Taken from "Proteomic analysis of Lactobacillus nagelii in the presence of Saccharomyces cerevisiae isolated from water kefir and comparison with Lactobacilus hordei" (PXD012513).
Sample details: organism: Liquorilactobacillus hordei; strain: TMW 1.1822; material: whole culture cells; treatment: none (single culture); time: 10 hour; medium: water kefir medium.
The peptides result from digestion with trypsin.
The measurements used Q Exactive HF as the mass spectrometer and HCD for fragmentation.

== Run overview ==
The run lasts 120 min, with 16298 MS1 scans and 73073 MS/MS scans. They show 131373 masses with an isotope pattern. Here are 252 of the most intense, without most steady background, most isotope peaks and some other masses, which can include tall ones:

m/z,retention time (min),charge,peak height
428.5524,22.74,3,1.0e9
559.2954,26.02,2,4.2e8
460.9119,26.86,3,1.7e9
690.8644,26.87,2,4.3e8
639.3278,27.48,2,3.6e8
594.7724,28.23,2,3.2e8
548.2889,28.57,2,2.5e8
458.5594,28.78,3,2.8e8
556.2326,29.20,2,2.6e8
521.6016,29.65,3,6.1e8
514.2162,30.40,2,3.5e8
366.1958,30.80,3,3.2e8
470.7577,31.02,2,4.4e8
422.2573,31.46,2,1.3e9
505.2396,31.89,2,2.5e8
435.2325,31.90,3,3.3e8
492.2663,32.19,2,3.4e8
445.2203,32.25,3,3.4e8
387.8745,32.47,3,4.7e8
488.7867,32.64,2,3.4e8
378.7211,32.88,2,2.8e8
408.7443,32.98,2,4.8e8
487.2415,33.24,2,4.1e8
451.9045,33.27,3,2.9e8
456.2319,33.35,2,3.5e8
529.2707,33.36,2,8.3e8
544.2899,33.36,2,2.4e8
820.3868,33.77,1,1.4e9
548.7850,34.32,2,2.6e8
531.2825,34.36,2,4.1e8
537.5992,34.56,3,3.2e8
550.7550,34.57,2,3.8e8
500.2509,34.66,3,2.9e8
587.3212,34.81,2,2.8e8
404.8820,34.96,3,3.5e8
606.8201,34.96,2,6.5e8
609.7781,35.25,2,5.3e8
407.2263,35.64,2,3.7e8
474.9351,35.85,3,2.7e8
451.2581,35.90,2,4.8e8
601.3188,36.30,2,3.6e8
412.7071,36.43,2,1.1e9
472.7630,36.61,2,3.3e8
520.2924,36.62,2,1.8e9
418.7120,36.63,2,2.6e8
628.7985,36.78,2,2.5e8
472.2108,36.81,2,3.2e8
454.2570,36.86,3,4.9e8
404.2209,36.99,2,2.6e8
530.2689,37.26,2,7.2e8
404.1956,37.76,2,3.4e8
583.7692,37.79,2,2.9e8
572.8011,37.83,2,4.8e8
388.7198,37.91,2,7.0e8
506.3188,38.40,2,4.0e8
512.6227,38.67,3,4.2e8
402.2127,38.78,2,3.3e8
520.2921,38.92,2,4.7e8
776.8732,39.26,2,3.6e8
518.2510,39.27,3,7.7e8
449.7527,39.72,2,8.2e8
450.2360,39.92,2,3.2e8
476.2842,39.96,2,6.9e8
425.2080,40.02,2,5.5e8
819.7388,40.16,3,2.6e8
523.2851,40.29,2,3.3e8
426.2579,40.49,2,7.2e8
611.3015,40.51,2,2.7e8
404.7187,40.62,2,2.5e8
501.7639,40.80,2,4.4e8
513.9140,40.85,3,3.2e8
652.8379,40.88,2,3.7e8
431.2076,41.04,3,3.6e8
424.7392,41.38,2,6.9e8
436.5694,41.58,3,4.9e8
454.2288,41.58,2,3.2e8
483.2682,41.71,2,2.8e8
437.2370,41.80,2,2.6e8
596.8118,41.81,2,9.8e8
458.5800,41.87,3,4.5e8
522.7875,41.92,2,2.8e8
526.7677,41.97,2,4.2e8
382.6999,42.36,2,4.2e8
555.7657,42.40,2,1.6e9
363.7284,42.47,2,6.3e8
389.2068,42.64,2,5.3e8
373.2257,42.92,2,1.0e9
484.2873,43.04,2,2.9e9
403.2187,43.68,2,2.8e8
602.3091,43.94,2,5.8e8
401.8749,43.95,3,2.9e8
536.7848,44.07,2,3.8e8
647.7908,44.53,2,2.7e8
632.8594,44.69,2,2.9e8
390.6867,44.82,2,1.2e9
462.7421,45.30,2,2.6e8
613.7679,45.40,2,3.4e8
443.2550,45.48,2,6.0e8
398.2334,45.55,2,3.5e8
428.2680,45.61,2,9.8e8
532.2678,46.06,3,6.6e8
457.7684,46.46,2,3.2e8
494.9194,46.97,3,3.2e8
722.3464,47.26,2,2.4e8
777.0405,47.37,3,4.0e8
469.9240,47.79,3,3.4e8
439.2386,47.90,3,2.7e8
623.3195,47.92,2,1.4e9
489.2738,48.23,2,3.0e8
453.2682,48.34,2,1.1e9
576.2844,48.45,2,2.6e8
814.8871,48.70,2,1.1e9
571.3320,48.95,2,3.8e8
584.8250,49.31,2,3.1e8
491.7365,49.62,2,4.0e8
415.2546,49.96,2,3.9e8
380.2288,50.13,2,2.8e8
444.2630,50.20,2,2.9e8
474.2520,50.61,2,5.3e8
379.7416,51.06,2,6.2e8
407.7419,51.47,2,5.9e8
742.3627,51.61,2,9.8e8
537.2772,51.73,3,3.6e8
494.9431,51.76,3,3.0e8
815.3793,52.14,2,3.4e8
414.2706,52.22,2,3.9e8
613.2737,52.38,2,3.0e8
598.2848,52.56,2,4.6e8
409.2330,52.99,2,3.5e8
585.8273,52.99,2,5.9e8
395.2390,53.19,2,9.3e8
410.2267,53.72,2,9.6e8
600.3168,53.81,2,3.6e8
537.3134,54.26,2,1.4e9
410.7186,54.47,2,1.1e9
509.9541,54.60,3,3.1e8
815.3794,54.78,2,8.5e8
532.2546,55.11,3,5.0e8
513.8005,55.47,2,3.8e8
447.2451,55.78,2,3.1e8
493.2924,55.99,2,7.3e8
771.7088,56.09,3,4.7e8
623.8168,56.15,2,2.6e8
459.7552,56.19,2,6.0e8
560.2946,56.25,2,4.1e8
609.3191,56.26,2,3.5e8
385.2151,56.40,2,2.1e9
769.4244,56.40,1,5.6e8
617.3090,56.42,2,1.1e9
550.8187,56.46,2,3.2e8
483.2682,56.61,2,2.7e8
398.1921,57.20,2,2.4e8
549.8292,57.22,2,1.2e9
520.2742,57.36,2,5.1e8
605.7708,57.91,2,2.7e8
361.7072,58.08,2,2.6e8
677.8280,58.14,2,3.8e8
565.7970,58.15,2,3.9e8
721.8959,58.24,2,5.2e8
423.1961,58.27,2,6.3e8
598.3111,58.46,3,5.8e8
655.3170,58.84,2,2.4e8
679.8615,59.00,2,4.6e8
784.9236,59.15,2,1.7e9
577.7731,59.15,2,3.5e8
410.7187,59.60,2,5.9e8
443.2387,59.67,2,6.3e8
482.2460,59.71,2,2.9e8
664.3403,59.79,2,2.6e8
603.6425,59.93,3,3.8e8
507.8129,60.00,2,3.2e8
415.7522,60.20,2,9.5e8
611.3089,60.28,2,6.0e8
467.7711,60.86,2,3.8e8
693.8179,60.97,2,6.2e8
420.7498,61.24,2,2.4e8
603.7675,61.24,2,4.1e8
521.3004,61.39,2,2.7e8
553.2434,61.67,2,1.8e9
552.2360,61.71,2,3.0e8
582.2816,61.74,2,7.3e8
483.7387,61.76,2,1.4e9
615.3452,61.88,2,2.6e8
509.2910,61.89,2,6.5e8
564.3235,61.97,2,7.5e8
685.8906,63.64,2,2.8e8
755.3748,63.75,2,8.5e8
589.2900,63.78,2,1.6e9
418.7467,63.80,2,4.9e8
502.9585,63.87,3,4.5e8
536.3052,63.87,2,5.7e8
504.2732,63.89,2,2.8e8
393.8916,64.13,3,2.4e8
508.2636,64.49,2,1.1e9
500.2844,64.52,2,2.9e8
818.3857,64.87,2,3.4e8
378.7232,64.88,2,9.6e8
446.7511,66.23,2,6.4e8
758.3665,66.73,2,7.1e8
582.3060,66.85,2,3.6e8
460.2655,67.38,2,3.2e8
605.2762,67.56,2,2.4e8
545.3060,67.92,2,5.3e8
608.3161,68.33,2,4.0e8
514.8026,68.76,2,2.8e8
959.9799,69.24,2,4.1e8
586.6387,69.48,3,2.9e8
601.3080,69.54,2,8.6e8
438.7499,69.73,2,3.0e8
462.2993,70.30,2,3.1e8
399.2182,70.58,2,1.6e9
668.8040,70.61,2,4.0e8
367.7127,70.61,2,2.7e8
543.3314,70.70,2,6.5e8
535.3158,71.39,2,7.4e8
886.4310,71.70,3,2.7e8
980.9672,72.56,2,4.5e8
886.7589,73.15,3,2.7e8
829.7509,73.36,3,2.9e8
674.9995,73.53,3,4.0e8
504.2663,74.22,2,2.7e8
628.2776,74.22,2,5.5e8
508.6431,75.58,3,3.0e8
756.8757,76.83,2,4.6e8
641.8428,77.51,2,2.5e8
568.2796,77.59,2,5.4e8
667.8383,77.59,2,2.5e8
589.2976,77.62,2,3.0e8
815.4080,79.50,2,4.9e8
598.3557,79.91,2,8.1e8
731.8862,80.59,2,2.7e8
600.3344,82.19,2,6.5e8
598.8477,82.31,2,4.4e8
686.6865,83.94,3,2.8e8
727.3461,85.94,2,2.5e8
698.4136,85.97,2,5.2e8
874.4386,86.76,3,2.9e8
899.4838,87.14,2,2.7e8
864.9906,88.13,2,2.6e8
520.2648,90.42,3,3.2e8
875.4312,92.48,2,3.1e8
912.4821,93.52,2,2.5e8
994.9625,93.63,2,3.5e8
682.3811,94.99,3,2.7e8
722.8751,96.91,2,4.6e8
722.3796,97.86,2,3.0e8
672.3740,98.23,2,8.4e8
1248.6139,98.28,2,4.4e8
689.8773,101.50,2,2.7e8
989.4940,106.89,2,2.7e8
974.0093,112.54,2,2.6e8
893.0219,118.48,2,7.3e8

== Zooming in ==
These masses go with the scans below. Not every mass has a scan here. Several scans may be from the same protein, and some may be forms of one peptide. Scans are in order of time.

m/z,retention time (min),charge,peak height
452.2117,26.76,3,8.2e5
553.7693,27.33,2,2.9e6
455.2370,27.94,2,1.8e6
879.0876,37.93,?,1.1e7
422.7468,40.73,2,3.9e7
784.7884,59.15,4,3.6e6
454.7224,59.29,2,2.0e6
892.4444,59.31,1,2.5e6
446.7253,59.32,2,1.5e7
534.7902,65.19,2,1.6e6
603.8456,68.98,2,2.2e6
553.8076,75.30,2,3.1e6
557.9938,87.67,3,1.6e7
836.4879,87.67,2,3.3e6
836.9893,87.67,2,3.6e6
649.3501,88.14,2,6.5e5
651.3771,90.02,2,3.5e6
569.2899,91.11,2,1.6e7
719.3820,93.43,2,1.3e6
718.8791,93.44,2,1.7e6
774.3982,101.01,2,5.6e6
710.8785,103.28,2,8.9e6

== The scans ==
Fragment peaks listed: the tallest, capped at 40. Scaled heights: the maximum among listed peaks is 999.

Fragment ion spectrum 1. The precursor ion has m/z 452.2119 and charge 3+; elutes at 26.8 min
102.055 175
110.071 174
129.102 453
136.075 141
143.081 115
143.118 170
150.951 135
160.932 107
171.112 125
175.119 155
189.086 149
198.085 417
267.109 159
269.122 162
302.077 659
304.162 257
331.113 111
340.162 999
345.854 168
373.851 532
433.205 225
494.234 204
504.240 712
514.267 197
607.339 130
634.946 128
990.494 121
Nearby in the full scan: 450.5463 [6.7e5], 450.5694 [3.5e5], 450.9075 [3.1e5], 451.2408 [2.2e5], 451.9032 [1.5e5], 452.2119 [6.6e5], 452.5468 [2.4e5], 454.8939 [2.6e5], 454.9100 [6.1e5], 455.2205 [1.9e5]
Rank 1: not identified

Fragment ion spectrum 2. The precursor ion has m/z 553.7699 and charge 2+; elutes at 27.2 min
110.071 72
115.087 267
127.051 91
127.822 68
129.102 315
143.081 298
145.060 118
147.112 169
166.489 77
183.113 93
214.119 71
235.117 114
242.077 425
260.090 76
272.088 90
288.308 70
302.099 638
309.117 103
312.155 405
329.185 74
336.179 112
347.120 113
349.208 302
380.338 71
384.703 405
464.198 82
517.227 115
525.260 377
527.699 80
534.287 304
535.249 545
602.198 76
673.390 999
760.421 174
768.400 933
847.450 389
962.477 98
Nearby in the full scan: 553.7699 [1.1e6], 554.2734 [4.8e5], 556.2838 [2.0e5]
Rank 1: GSDSSPNITTK
Conf.: 99%
Protein: ABC transporter permease (BSQ49_11370, A0A3S6QRN8, Liquorilactobacillus hordei)
Fragment ions:
110.071 72 ?
115.087 267 ?
127.051 91 b2-H2O
127.822 68 ?
129.102 315 y1-H2O
143.081 298 ?
145.060 118 b2
147.112 169 y1
166.489 77 ?
183.113 93 ?
214.119 71 ?
235.117 114 ?
242.077 425 b3-H2O
260.090 76 b3
272.088 90 ?
288.308 70 ?
302.099 638 ?
309.117 103 ?
312.155 405 ?
329.185 74 ?
336.179 112 ?
347.120 113 b4
349.208 302 y3
380.338 71 ?
384.703 405 ?
464.198 82 ?
517.227 115 ?
525.260 377 y10++
527.699 80 ?
534.287 304 ?
535.249 545 ?
602.198 76 ?
673.390 999 y6
760.421 174 y7
768.400 933 ?
847.450 389 y8
962.477 98 y9

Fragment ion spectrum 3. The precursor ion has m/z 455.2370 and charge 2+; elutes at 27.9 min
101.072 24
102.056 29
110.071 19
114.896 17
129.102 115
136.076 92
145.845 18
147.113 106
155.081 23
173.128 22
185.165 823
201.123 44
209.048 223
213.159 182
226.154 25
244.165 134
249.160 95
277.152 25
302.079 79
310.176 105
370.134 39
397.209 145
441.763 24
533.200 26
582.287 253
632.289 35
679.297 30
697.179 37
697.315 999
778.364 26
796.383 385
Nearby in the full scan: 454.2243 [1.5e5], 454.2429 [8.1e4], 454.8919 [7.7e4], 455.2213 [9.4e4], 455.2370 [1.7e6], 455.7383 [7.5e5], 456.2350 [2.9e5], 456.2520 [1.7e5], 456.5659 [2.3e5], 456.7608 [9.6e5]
Rank 1: IVDGQSYK
Conf.: 99%
Protein: Regulatory protein YycH-like domain-containing protein (BSQ49_00170, A0A3S6QLX2, Liquorilactobacillus hordei)
Fragment ions:
101.072 24 immonium Q
102.056 29 ?
110.071 19 ?
114.896 17 ?
129.102 115 y1-H2O
136.076 92 immonium Y
145.845 18 ?
147.113 106 y1
155.081 23 ?
173.128 22 ?
185.165 823 a2
201.123 44 ?
209.048 223 ?
213.159 182 b2
226.154 25 ?
244.165 134 ?
249.160 95 ?
277.152 25 ?
302.079 79 ?
310.176 105 y2
370.134 39 ?
397.209 145 y3
441.763 24 ?
533.200 26 ?
582.287 253 y5
632.289 35 ?
679.297 30 ?
697.179 37 ?
697.315 999 y6
778.364 26 ?
796.383 385 y7

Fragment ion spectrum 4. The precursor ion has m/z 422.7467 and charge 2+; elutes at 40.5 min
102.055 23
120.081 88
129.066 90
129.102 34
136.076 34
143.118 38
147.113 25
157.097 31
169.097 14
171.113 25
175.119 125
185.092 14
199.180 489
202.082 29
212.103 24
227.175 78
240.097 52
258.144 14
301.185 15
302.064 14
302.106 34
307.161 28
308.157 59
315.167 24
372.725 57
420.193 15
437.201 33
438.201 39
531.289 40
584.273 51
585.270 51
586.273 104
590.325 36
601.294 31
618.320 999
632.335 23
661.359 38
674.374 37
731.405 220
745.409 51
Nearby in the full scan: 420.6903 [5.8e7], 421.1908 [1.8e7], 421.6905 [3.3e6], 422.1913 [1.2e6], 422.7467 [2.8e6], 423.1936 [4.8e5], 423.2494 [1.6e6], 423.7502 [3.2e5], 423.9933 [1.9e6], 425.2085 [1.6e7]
Rank 1: IISNLER
Conf.: 98%
Protein: CBS domain-containing protein (BSQ49_02560, A0A3Q8CX49, Liquorilactobacillus hordei)
Fragment ions:
102.055 23 immonium E
120.081 88 ?
129.066 90 ?
129.102 34 ?
136.076 34 ?
143.118 38 ?
147.113 25 ?
157.097 31 ?
169.097 14 ?
171.113 25 ?
175.119 125 y1
185.092 14 ?
199.180 489 a2
202.082 29 int. SN
212.103 24 ?
227.175 78 b2
240.097 52 ?
258.144 14 ?
301.185 15 ?
302.064 14 ?
302.106 34 ?
307.161 28 ?
308.157 59 ?
315.167 24 int. ISN
372.725 57 ?
420.193 15 ?
437.201 33 ?
438.201 39 ?
531.289 40 y4
584.273 51 ?
585.270 51 ?
586.273 104 ?
590.325 36 ?
601.294 31 y5-NH3
618.320 999 y5
632.335 23 ?
661.359 38 ?
674.374 37 ?
731.405 220 y6
745.409 51 ?

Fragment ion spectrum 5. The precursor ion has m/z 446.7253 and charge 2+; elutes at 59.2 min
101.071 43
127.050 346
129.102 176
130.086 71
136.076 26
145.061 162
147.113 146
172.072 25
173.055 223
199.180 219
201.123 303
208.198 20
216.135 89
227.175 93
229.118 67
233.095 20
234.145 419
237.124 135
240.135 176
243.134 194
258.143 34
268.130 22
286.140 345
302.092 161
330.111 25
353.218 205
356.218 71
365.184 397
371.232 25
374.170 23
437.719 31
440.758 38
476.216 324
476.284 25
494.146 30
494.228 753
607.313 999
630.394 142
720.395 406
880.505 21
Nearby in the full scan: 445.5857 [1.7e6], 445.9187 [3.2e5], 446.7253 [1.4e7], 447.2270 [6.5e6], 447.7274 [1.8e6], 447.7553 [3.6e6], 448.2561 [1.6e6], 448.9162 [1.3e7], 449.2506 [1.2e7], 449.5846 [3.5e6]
Rank 1: GDLLEMSK
Conf.: 99%
Protein: CBS domain-containing protein (BSQ49_02560, A0A3Q8CX49, Liquorilactobacillus hordei)
Fragment ions:
101.071 43 ?
127.050 346 ?
129.102 176 y1-H2O
130.086 71 y1-NH3
136.076 26 ?
145.061 162 a2
147.113 146 y1
172.072 25 ?
173.055 223 b2
199.180 219 int. LL-CO
201.123 303 int. DL-CO
208.198 20 ?
216.135 89 y2-H2O
227.175 93 int. LL
229.118 67 int. DL
233.095 20 ?
234.145 419 y2
237.124 135 ?
240.135 176 ?
243.134 194 int. LE
258.143 34 a3
268.130 22 b3-H2O
286.140 345 b3
302.092 161 ?
330.111 25 ?
353.218 205 ?
356.218 71 int. LLE
365.184 397 y3
371.232 25 ?
374.170 23 ?
437.719 31 parent-H2O++
440.758 38 ?
476.216 324 y4-H2O
476.284 25 ?
494.146 30 ?
494.228 753 y4
607.313 999 y5
630.394 142 ?
720.395 406 y6
880.505 21 ?

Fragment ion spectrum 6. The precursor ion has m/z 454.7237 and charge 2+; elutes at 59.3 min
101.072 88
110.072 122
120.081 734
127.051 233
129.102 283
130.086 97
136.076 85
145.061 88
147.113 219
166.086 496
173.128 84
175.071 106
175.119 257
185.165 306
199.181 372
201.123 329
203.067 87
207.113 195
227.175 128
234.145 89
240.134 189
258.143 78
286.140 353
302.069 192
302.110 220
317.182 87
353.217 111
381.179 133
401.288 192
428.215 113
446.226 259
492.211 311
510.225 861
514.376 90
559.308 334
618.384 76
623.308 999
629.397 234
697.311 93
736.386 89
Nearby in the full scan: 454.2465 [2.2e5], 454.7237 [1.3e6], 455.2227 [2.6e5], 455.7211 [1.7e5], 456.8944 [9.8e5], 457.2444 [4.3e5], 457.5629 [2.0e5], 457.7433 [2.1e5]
Against scan 5, the neutral mass is about 16.00 Da heavier. Shared peaks include scan 5's b3, y1 and y2. Shifted by that mass: that scan's y3 to 381.179, y4 to 510.225, y5 to 623.308, y6 to 736.386.
Rank 1: GDLLEM(ox)SK
Conf.: 99%
Protein: CBS domain-containing protein (BSQ49_02560, A0A3Q8CX49, Liquorilactobacillus hordei)
Fragment ions:
101.072 88 ?
110.072 122 ?
120.081 734 ?
127.051 233 ?
129.102 283 y1-H2O
130.086 97 y1-NH3
136.076 85 ?
145.061 88 a2
147.113 219 y1
166.086 496 ?
173.128 84 ?
175.071 106 ?
175.119 257 ?
185.165 306 ?
199.181 372 ?
201.123 329 ?
203.067 87 ?
207.113 195 ?
227.175 128 ?
234.145 89 y2
240.134 189 ?
258.143 78 a3
286.140 353 b3
302.069 192 ?
302.110 220 ?
317.182 87 y3-CH4SO
353.217 111 ?
381.179 133 y3
401.288 192 ?
428.215 113 ?
446.226 259 y4-CH4SO
492.211 311 y4-H2O
510.225 861 y4
514.376 90 ?
559.308 334 y5-CH4SO
618.384 76 ?
623.308 999 y5
629.397 234 ?
697.311 93 ?
736.386 89 y6

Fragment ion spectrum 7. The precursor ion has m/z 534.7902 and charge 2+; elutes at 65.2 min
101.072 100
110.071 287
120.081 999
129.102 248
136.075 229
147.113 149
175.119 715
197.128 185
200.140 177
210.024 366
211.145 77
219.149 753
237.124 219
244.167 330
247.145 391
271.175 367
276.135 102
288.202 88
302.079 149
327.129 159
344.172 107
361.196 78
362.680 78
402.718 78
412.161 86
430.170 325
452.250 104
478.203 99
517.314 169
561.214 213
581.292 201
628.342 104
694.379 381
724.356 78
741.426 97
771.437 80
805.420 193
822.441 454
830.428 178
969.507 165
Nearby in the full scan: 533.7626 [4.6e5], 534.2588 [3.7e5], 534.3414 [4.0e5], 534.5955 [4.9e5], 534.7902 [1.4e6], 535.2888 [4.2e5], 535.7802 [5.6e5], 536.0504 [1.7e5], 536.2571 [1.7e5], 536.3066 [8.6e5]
Rank 1: not identified

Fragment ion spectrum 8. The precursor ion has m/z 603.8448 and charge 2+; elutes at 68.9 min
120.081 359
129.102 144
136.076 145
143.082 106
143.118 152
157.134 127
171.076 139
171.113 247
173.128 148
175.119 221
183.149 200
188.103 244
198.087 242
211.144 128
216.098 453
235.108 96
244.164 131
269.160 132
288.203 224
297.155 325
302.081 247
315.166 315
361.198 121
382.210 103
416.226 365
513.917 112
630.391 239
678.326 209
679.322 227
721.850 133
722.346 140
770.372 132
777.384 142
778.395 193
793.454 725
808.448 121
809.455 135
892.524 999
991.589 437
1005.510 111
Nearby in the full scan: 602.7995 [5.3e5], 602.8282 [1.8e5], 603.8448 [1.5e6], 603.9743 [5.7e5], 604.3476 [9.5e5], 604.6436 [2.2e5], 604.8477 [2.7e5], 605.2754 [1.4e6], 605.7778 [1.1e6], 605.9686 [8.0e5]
Rank 1: NTVVYTQIIR
Conf.: 99%
Protein: Regulatory protein YycH-like domain-containing protein (BSQ49_00170, A0A3S6QLX2, Liquorilactobacillus hordei)
Fragment ions:
120.081 359 ?
129.102 144 ?
136.076 145 immonium Y
143.082 106 ?
143.118 152 ?
157.134 127 ?
171.076 139 ?
171.113 247 ?
173.128 148 ?
175.119 221 y1
183.149 200 ?
188.103 244 a2
198.087 242 b2-H2O
211.144 128 ?
216.098 453 b2
235.108 96 ?
244.164 131 ?
269.160 132 ?
288.203 224 y2
297.155 325 b3-H2O
302.081 247 ?
315.166 315 b3
361.198 121 ?
382.210 103 ?
416.226 365 ?
513.917 112 ?
630.391 239 y5
678.326 209 ?
679.322 227 ?
721.850 133 ?
722.346 140 ?
770.372 132 ?
777.384 142 ?
778.395 193 ?
793.454 725 y6
808.448 121 ?
809.455 135 ?
892.524 999 y7
991.589 437 y8
1005.510 111 ?

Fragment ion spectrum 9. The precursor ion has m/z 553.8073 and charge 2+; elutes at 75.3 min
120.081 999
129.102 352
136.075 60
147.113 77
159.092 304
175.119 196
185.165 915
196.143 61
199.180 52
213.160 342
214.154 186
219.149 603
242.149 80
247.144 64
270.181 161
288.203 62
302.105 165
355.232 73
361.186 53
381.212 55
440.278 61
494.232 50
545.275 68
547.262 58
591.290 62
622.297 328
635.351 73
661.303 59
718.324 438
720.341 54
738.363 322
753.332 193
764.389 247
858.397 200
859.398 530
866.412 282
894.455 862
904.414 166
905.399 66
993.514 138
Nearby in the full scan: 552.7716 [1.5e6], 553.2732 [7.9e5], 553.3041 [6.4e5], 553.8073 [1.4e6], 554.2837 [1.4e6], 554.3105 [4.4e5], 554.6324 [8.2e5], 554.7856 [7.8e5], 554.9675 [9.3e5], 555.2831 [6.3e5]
Rank 1: IVGVFEDSIK
Conf.: 99%
Protein: Regulatory protein YycH-like domain-containing protein (BSQ49_00170, A0A3S6QLX2, Liquorilactobacillus hordei)
Fragment ions:
120.081 999 immonium F
129.102 352 y1-H2O
136.075 60 ?
147.113 77 y1
159.092 304 ?
175.119 196 ?
185.165 915 a2
196.143 61 ?
199.180 52 ?
213.160 342 b2
214.154 186 ?
219.149 603 int. VF-CO
242.149 80 ?
247.144 64 int. VF
270.181 161 b3
288.203 62 ?
302.105 165 ?
355.232 73 ?
361.186 53 ?
381.212 55 ?
440.278 61 ?
494.232 50 ?
545.275 68 ?
547.262 58 ?
591.290 62 y5
622.297 328 ?
635.351 73 ?
661.303 59 ?
718.324 438 ?
720.341 54 ?
738.363 322 y6
753.332 193 ?
764.389 247 ?
858.397 200 ?
859.398 530 ?
866.412 282 ?
894.455 862 y8
904.414 166 ?
905.399 66 ?
993.514 138 y9
Probably mixed in: QLLMGAGFDR, 2+, precursor 554.28. Ions: y1 at 175.119, b2 at 242.149, b3 at 355.232, y4 at 494.232, y6 at 622.297, y7 at 753.332, y8 at 866.412

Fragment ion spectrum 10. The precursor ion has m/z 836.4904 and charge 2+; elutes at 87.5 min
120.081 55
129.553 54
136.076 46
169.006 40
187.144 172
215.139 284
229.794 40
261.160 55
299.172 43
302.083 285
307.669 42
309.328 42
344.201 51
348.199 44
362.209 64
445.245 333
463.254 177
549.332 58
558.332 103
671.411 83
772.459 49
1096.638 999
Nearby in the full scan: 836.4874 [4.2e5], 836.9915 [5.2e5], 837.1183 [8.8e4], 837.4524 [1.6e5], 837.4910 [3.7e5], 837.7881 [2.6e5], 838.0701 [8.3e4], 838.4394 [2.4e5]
Rank 1: TLFTLPAGVTPGKLEK
Conf.: 90%
Protein: CBS domain-containing protein (BSQ49_02560, A0A3Q8CX49, Liquorilactobacillus hordei)
Fragment ions:
120.081 55 immonium F
129.553 54 ?
136.076 46 ?
169.006 40 ?
187.144 172 a2
215.139 284 b2
229.794 40 ?
261.160 55 int. LF
299.172 43 ?
302.083 285 ?
307.669 42 ?
309.328 42 ?
344.201 51 b3-H2O
348.199 44 ?
362.209 64 b3
445.245 333 b4-H2O
463.254 177 b4
549.332 58 ?
558.332 103 b5-H2O
671.411 83 y6
772.459 49 y7
1096.638 999 y11

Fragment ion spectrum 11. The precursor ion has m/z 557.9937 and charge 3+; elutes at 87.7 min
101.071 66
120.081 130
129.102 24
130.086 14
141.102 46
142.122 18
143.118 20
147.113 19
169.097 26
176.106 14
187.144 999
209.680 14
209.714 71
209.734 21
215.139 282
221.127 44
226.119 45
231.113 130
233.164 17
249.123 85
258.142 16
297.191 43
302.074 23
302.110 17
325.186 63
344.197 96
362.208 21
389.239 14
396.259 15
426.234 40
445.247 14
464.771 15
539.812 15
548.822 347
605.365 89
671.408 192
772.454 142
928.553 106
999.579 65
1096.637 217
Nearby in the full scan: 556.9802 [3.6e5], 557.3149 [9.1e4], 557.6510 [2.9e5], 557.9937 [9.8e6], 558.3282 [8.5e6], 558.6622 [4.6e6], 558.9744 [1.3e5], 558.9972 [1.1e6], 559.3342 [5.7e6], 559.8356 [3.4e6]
Same neutral mass as scan 10, at another charge and at about the same time. The peaks in common include that scan's b2, b3, y6, y7 and y11.
Rank 1: TLFTLPAGVTPGKLEK
Conf.: 99%
Protein: CBS domain-containing protein (BSQ49_02560, A0A3Q8CX49, Liquorilactobacillus hordei)
Fragment ions:
101.071 66 ?
120.081 130 immonium F
129.102 24 y1-H2O
130.086 14 y1-NH3
141.102 46 int. PA-CO
142.122 18 ?
143.118 20 ?
147.113 19 y1
169.097 26 int. PA
176.106 14 ?
187.144 999 a2
209.680 14 ?
209.714 71 ?
209.734 21 ?
215.139 282 b2
221.127 44 int. FT-CO
226.119 45 int. PAG
231.113 130 int. FT-H2O
233.164 17 ?
249.123 85 int. FT
258.142 16 y2-H2O
297.191 43 ?
302.074 23 ?
302.110 17 ?
325.186 63 int. PAGV
344.197 96 b3-H2O
362.208 21 b3
389.239 14 y3
396.259 15 int. PGKL
426.234 40 int. PAGVT
445.247 14 b4-H2O
464.771 15 ?
539.812 15 y11-H2O++
548.822 347 y11++
605.365 89 y12++
671.408 192 y6
772.454 142 y7
928.553 106 y9
999.579 65 y10
1096.637 217 y11

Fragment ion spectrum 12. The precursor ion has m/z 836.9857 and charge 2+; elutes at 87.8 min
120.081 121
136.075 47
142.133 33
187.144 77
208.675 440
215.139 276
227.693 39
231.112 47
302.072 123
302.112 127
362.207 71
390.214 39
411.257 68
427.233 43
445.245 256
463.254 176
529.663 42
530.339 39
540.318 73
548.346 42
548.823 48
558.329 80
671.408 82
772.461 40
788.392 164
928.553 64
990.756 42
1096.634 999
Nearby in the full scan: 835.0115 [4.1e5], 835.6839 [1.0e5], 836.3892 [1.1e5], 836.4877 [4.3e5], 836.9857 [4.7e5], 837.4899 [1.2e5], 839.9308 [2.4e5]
Rank 1: TLFTLPAGVTPGKLEK isolated at M+1
Conf.: 90%
Protein: CBS domain-containing protein (BSQ49_02560, A0A3Q8CX49, Liquorilactobacillus hordei)
Fragment ions:
120.081 121 immonium F
136.075 47 ?
142.133 33 ?
187.144 77 a2
208.675 440 ?
215.139 276 b2
227.693 39 ?
231.112 47 ?
302.072 123 ?
302.112 127 ?
362.207 71 b3
390.214 39 ?
411.257 68 ?
427.233 43 ?
445.245 256 b4-H2O
463.254 176 b4
529.663 42 ?
530.339 39 ?
540.318 73 ?
548.346 42 ?
548.823 48 y11++
558.329 80 b5-H2O
671.408 82 y6
772.461 40 y7
788.392 164 ?
928.553 64 y9
990.756 42 ?
1096.634 999 y11

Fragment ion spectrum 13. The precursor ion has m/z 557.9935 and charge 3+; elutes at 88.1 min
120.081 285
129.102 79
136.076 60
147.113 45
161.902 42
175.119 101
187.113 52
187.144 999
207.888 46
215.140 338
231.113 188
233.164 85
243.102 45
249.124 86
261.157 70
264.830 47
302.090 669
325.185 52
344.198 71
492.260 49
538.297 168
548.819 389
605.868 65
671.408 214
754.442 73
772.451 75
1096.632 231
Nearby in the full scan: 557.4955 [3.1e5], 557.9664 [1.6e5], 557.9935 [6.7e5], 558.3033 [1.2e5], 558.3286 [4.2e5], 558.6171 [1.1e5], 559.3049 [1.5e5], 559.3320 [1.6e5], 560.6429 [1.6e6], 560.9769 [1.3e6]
Same precursor as scan 11 and at about the same time. Recurring here: that scan's b2, y1, y6, y7, y11 and y11++.
Rank 1: TLFTLPAGVTPGKLEK
Conf.: 90%
Protein: CBS domain-containing protein (BSQ49_02560, A0A3Q8CX49, Liquorilactobacillus hordei)
Fragment ions:
120.081 285 immonium F
129.102 79 y1-H2O
136.076 60 ?
147.113 45 y1
161.902 42 ?
175.119 101 ?
187.113 52 ?
187.144 999 a2
207.888 46 ?
215.140 338 b2
231.113 188 int. FT-H2O
233.164 85 int. LF-CO
243.102 45 ?
249.124 86 int. FT
261.157 70 int. LF
264.830 47 ?
302.090 669 ?
325.185 52 int. PAGV
344.198 71 b3-H2O
492.260 49 ?
538.297 168 ?
548.819 389 y11++
605.868 65 ?
671.408 214 y6
754.442 73 y7-H2O
772.451 75 y7
1096.632 231 y11

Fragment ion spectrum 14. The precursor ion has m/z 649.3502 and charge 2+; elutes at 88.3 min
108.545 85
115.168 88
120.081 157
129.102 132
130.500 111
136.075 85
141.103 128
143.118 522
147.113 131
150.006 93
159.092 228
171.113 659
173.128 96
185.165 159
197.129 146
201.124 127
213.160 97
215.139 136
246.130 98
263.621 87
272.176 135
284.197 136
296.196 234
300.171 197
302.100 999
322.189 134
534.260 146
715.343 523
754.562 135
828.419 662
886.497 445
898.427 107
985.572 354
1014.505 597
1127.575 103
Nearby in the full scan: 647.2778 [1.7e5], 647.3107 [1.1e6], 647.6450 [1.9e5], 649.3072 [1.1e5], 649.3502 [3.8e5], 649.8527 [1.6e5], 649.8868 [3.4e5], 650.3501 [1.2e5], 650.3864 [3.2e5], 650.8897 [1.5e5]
Rank 1: AVIWLYQYNK
Conf.: 99%
Protein: Regulatory protein YycH-like domain-containing protein (BSQ49_00170, A0A3S6QLX2, Liquorilactobacillus hordei)
Fragment ions:
108.545 85 ?
115.168 88 ?
120.081 157 ?
129.102 132 y1-H2O
130.500 111 ?
136.075 85 immonium Y
141.103 128 ?
143.118 522 a2
147.113 131 y1
150.006 93 ?
159.092 228 immonium W
171.113 659 b2
173.128 96 ?
185.165 159 int. VI-CO
197.129 146 ?
201.124 127 ?
213.160 97 int. VI
215.139 136 ?
246.130 98 ?
263.621 87 ?
272.176 135 int. IW-CO
284.197 136 b3
296.196 234 ?
300.171 197 int. IW
302.100 999 ?
322.189 134 ?
534.260 146 ?
715.343 523 y5
754.562 135 ?
828.419 662 y6
886.497 445 ?
898.427 107 ?
985.572 354 ?
1014.505 597 y7
1127.575 103 y8

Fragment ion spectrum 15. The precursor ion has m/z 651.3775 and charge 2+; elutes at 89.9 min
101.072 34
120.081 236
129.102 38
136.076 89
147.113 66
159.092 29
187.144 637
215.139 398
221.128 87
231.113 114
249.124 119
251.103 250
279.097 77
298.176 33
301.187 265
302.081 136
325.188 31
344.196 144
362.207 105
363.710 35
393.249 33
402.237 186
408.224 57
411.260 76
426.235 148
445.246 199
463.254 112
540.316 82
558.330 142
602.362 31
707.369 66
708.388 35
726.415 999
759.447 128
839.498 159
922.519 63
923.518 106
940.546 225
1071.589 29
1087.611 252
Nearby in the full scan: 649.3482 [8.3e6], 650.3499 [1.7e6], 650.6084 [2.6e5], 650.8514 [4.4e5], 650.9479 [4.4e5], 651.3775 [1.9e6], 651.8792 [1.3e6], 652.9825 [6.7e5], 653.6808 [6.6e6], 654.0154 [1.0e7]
Relative to scan 13, the neutral mass is about 370.22 Da lighter. The peaks in common include that scan's b2 and y1. Moved by the same mass, divided by the ion's charge: scan 13's y6 to 301.187 (y3 here), y7 to 402.237 (y4 here), y11 to 726.415 (y8 here), y11++ to 363.710 (y8++ here).
Rank 1: TLFTLPAGVTPGK
Conf.: 99%
Protein: CBS domain-containing protein (BSQ49_02560, A0A3Q8CX49, Liquorilactobacillus hordei)
Fragment ions:
101.072 34 ?
120.081 236 immonium F
129.102 38 y1-H2O
136.076 89 ?
147.113 66 y1
159.092 29 ?
187.144 637 a2
215.139 398 b2
221.128 87 int. FT-CO
231.113 114 int. FT-H2O
249.124 119 int. FT
251.103 250 ?
279.097 77 ?
298.176 33 int. VTP
301.187 265 y3
302.081 136 ?
325.188 31 int. PAGV
344.196 144 b3-H2O
362.207 105 b3
363.710 35 y8++
393.249 33 ?
402.237 186 y4
408.224 57 ?
411.260 76 ?
426.235 148 int. PAGVT
445.246 199 b4-H2O
463.254 112 b4
540.316 82 y6-H2O
558.330 142 y6
602.362 31 ?
707.369 66 ?
708.388 35 ?
726.415 999 y8
759.447 128 ?
839.498 159 y9
922.519 63 ?
923.518 106 y10-NH3
940.546 225 y10
1071.589 29 ?
1087.611 252 y11

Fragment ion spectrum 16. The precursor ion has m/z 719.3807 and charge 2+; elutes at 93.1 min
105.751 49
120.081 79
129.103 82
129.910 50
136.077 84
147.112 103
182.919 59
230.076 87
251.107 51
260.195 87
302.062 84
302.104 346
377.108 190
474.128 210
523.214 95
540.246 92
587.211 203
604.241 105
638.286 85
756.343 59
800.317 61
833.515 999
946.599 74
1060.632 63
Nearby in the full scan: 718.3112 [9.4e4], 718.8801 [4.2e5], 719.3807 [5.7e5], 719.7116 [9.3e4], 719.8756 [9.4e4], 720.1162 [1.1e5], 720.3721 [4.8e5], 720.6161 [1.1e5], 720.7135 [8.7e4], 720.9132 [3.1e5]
Rank 1: GGDM(ox)NLPVTYLLK isolated at M+1
Conf.: 99%
Protein: CBS domain-containing protein (BSQ49_02560, A0A3Q8CX49, Liquorilactobacillus hordei)
Fragment ions:
105.751 49 ?
120.081 79 ?
129.103 82 y1-H2O
129.910 50 ?
136.077 84 immonium Y
147.112 103 y1
182.919 59 ?
230.076 87 b3
251.107 51 ?
260.195 87 y2
302.062 84 ?
302.104 346 ?
377.108 190 b4
474.128 210 b5-NH3
523.214 95 ?
540.246 92 ?
587.211 203 b6-NH3
604.241 105 b6
638.286 85 ?
756.343 59 ?
800.317 61 ?
833.515 999 y7
946.599 74 y8
1060.632 63 y9

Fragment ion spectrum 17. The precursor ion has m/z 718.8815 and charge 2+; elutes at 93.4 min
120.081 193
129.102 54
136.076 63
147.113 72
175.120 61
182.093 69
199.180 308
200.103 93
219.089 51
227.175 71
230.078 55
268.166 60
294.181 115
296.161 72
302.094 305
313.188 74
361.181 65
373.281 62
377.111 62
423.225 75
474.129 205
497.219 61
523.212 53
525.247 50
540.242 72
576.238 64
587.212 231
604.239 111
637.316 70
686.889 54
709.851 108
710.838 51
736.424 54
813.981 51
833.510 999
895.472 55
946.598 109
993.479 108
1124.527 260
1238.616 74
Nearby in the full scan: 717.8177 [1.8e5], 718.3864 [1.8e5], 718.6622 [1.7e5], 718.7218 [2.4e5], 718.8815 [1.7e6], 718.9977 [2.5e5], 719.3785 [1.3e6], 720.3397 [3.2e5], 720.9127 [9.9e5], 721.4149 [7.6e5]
Rank 1: GGDM(ox)NLPVTYLLK
Conf.: 90%
Protein: CBS domain-containing protein (BSQ49_02560, A0A3Q8CX49, Liquorilactobacillus hordei)
Fragment ions:
120.081 193 ?
129.102 54 y1-H2O
136.076 63 immonium Y
147.113 72 y1
175.120 61 ?
182.093 69 ?
199.180 308 int. LL-CO
200.103 93 ?
219.089 51 ?
227.175 71 int. LL
230.078 55 b3
268.166 60 ?
294.181 115 ?
296.161 72 ?
302.094 305 ?
313.188 74 ?
361.181 65 ?
373.281 62 y3
377.111 62 b4
423.225 75 ?
474.129 205 b5-NH3
497.219 61 ?
523.212 53 ?
525.247 50 ?
540.242 72 b6-CH4SO
576.238 64 ?
587.212 231 b6-NH3
604.239 111 b6
637.316 70 ?
686.889 54 ?
709.851 108 ?
710.838 51 ?
736.424 54 ?
813.981 51 ?
833.510 999 y7
895.472 55 ?
946.598 109 y8
993.479 108 ?
1124.527 260 ?
1238.616 74 ?

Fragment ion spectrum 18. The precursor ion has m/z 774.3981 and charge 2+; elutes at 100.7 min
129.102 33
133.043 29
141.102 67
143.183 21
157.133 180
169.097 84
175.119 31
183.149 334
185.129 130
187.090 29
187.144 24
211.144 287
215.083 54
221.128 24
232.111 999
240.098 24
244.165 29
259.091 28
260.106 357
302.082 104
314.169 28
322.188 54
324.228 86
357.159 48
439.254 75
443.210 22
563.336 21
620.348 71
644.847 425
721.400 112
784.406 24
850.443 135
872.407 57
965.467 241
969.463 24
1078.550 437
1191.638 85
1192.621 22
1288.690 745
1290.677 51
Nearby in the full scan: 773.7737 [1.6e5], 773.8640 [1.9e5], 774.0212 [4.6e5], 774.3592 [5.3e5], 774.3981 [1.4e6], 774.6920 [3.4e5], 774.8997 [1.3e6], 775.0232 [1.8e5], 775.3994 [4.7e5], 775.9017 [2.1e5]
Rank 1: C(cam)VPILDETGQIFR
Conf.: 99%
Protein: CBS domain-containing protein (BSQ49_02560, A0A3Q8CX49, Liquorilactobacillus hordei)
Fragment ions:
129.102 33 ?
133.043 29 a1
141.102 67 ?
143.183 21 ?
157.133 180 ?
169.097 84 ?
175.119 31 y1
183.149 334 int. PI-CO
185.129 130 ?
187.090 29 ?
187.144 24 ?
211.144 287 int. PI
215.083 54 ?
221.128 24 ?
232.111 999 a2
240.098 24 ?
244.165 29 ?
259.091 28 ?
260.106 357 b2
302.082 104 ?
314.169 28 ?
322.188 54 y2
324.228 86 int. PIL
357.159 48 b3
439.254 75 int. PILD
443.210 22 ?
563.336 21 y4
620.348 71 y5
644.847 425 y11++
721.400 112 y6
784.406 24 ?
850.443 135 y7
872.407 57 ?
965.467 241 y8
969.463 24 ?
1078.550 437 y9
1191.638 85 y10
1192.621 22 ?
1288.690 745 y11
1290.677 51 ?

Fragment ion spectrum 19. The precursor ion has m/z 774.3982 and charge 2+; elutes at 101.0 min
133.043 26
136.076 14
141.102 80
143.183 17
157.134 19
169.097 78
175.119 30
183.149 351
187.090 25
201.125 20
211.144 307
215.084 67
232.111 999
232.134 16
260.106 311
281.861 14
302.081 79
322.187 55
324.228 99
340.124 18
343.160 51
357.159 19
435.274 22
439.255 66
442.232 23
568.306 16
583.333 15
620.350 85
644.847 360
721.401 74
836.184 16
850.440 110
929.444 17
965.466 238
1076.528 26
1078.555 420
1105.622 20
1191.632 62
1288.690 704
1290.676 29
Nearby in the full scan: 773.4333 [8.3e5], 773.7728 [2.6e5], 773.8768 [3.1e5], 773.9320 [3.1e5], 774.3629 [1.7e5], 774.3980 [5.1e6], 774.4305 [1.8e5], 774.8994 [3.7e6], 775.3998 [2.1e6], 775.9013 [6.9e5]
Same precursor as scan 18 and at about the same time. Shared peaks include scan 18's y5, y6, y7, y8, y9, y10, y11 and y11++.
Rank 1: C(cam)VPILDETGQIFR
Conf.: 99%
Protein: CBS domain-containing protein (BSQ49_02560, A0A3Q8CX49, Liquorilactobacillus hordei)
Fragment ions:
133.043 26 a1
136.076 14 ?
141.102 80 ?
143.183 17 ?
157.134 19 ?
169.097 78 ?
175.119 30 y1
183.149 351 int. PI-CO
187.090 25 ?
201.125 20 ?
211.144 307 int. PI
215.084 67 ?
232.111 999 a2
232.134 16 ?
260.106 311 b2
281.861 14 ?
302.081 79 ?
322.187 55 y2
324.228 99 int. PIL
340.124 18 ?
343.160 51 ?
357.159 19 b3
435.274 22 y3
439.255 66 int. PILD
442.232 23 ?
568.306 16 ?
583.333 15 b5
620.350 85 y5
644.847 360 y11++
721.401 74 y6
836.184 16 ?
850.440 110 y7
929.444 17 ?
965.466 238 y8
1076.528 26 ?
1078.555 420 y9
1105.622 20 ?
1191.632 62 y10
1288.690 704 y11
1290.676 29 ?

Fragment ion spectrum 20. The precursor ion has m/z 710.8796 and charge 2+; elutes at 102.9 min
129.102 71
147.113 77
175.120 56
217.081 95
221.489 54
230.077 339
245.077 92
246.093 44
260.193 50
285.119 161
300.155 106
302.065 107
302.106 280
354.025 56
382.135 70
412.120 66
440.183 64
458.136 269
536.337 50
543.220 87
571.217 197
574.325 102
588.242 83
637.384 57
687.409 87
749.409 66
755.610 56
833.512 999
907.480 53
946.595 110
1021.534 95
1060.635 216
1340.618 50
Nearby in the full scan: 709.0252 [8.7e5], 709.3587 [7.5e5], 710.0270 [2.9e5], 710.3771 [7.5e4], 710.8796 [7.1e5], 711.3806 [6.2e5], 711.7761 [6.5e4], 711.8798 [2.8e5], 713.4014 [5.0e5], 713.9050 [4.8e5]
Relative to scan 17, this peptide measures about 16.00 Da lighter. The peaks in common include that scan's b3, y1, y7 and y8. Shifted by that mass: that scan's b6 to 588.242.
Rank 1: GGDMNLPVTYLLK
Conf.: 99%
Protein: CBS domain-containing protein (BSQ49_02560, A0A3Q8CX49, Liquorilactobacillus hordei)
Fragment ions:
129.102 71 y1-H2O
147.113 77 y1
175.120 56 ?
217.081 95 ?
221.489 54 ?
230.077 339 b3
245.077 92 ?
246.093 44 ?
260.193 50 y2
285.119 161 ?
300.155 106 ?
302.065 107 ?
302.106 280 ?
354.025 56 ?
382.135 70 ?
412.120 66 ?
440.183 64 ?
458.136 269 b5-NH3
536.337 50 y4
543.220 87 ?
571.217 197 b6-NH3
574.325 102 int. PVTYL
588.242 83 b6
637.384 57 y5
687.409 87 int. PVTYLL
749.409 66 ?
755.610 56 ?
833.512 999 y7
907.480 53 ?
946.595 110 y8
1021.534 95 ?
1060.635 216 y9
1340.618 50 ?

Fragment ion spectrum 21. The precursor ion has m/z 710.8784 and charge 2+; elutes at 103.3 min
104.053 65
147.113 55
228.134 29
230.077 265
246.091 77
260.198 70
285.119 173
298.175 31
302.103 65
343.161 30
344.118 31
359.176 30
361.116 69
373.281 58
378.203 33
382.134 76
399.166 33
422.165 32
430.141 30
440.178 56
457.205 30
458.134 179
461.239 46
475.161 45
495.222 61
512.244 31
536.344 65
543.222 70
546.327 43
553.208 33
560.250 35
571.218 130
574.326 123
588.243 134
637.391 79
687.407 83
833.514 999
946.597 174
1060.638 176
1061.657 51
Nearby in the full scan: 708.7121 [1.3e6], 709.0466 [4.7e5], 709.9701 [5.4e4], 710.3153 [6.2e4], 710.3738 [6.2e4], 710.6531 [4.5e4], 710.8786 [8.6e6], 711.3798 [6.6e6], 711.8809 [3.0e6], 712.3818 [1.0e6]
Same precursor as scan 20 and at about the same time. Shared peaks include that scan's b6, y1, y2, y4, y5, y7, y8 and y9.
Rank 1: GGDMNLPVTYLLK
Conf.: 99%
Protein: CBS domain-containing protein (BSQ49_02560, A0A3Q8CX49, Liquorilactobacillus hordei)
Fragment ions:
104.053 65 immonium M
147.113 55 y1
228.134 29 int. NL
230.077 265 b3
246.091 77 int. MN
260.198 70 y2
285.119 173 ?
298.175 31 int. PVT
302.103 65 ?
343.161 30 ?
344.118 31 ?
359.176 30 int. MNL
361.116 69 b4
373.281 58 y3
378.203 33 int. TYL
382.134 76 ?
399.166 33 ?
422.165 32 ?
430.141 30 ?
440.178 56 ?
457.205 30 ?
458.134 179 b5-NH3
461.239 46 int. PVTY
475.161 45 b5
495.222 61 ?
512.244 31 ?
536.344 65 y4
543.222 70 ?
546.327 43 ?
553.208 33 ?
560.250 35 a6
571.218 130 b6-NH3
574.326 123 int. PVTYL
588.243 134 b6
637.391 79 y5
687.407 83 int. PVTYLL
833.514 999 y7
946.597 174 y8
1060.638 176 y9
1061.657 51 ?

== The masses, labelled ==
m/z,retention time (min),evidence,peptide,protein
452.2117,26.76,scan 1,unknown,-
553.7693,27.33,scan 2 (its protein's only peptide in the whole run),GSDSSPNITTK,ABC transporter permease (A0A3S6QRN8) (rests on one peptide)
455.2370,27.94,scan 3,IVDGQSYK,Regulatory protein YycH-like domain-containing protein (A0A3S6QLX2)
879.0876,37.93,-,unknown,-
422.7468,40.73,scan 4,IISNLER,CBS domain-containing protein (A0A3Q8CX49)
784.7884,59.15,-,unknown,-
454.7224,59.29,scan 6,GDLLEM(ox)SK,CBS domain-containing protein (A0A3Q8CX49)
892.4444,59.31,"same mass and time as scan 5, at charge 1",GDLLEMSK,CBS domain-containing protein (A0A3Q8CX49)
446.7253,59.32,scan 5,GDLLEMSK,CBS domain-containing protein (A0A3Q8CX49)
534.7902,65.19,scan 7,unknown,-
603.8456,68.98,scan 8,NTVVYTQIIR,Regulatory protein YycH-like domain-containing protein (A0A3S6QLX2)
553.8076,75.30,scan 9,IVGVFEDSIK,Regulatory protein YycH-like domain-containing protein (A0A3S6QLX2)
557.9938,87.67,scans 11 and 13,TLFTLPAGVTPGKLEK,CBS domain-containing protein (A0A3Q8CX49)
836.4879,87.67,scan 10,TLFTLPAGVTPGKLEK,CBS domain-containing protein (A0A3Q8CX49)
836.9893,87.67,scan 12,TLFTLPAGVTPGKLEK isolated at M+1,CBS domain-containing protein (A0A3Q8CX49)
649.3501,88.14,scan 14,AVIWLYQYNK,Regulatory protein YycH-like domain-containing protein (A0A3S6QLX2)
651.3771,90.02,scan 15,TLFTLPAGVTPGK,CBS domain-containing protein (A0A3Q8CX49)
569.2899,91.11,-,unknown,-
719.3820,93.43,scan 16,GGDM(ox)NLPVTYLLK isolated at M+1,CBS domain-containing protein (A0A3Q8CX49)
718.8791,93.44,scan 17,GGDM(ox)NLPVTYLLK,CBS domain-containing protein (A0A3Q8CX49)
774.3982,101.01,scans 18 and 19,C(cam)VPILDETGQIFR,CBS domain-containing protein (A0A3Q8CX49)
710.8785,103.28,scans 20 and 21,GGDMNLPVTYLLK,CBS domain-containing protein (A0A3Q8CX49)

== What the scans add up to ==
- Scans 3, 8, 9 and 14: 4 peptides of Regulatory protein YycH-like domain-containing protein (BSQ49_00170, A0A3S6QLX2, Liquorilactobacillus hordei). These scans cover residues 98-107, 128-135, 144-153 and 198-207 of its 269 residues.
- Scans 4, 5, 6, 10, 11, 12, 13, 15, 16, 17, 18, 19, 20 and 21: 6 peptides of CBS domain-containing protein (BSQ49_02560, A0A3Q8CX49, Liquorilactobacillus hordei). These scans cover residues 36-48, 63-75, 144-151 and 176-198 of its 211 residues.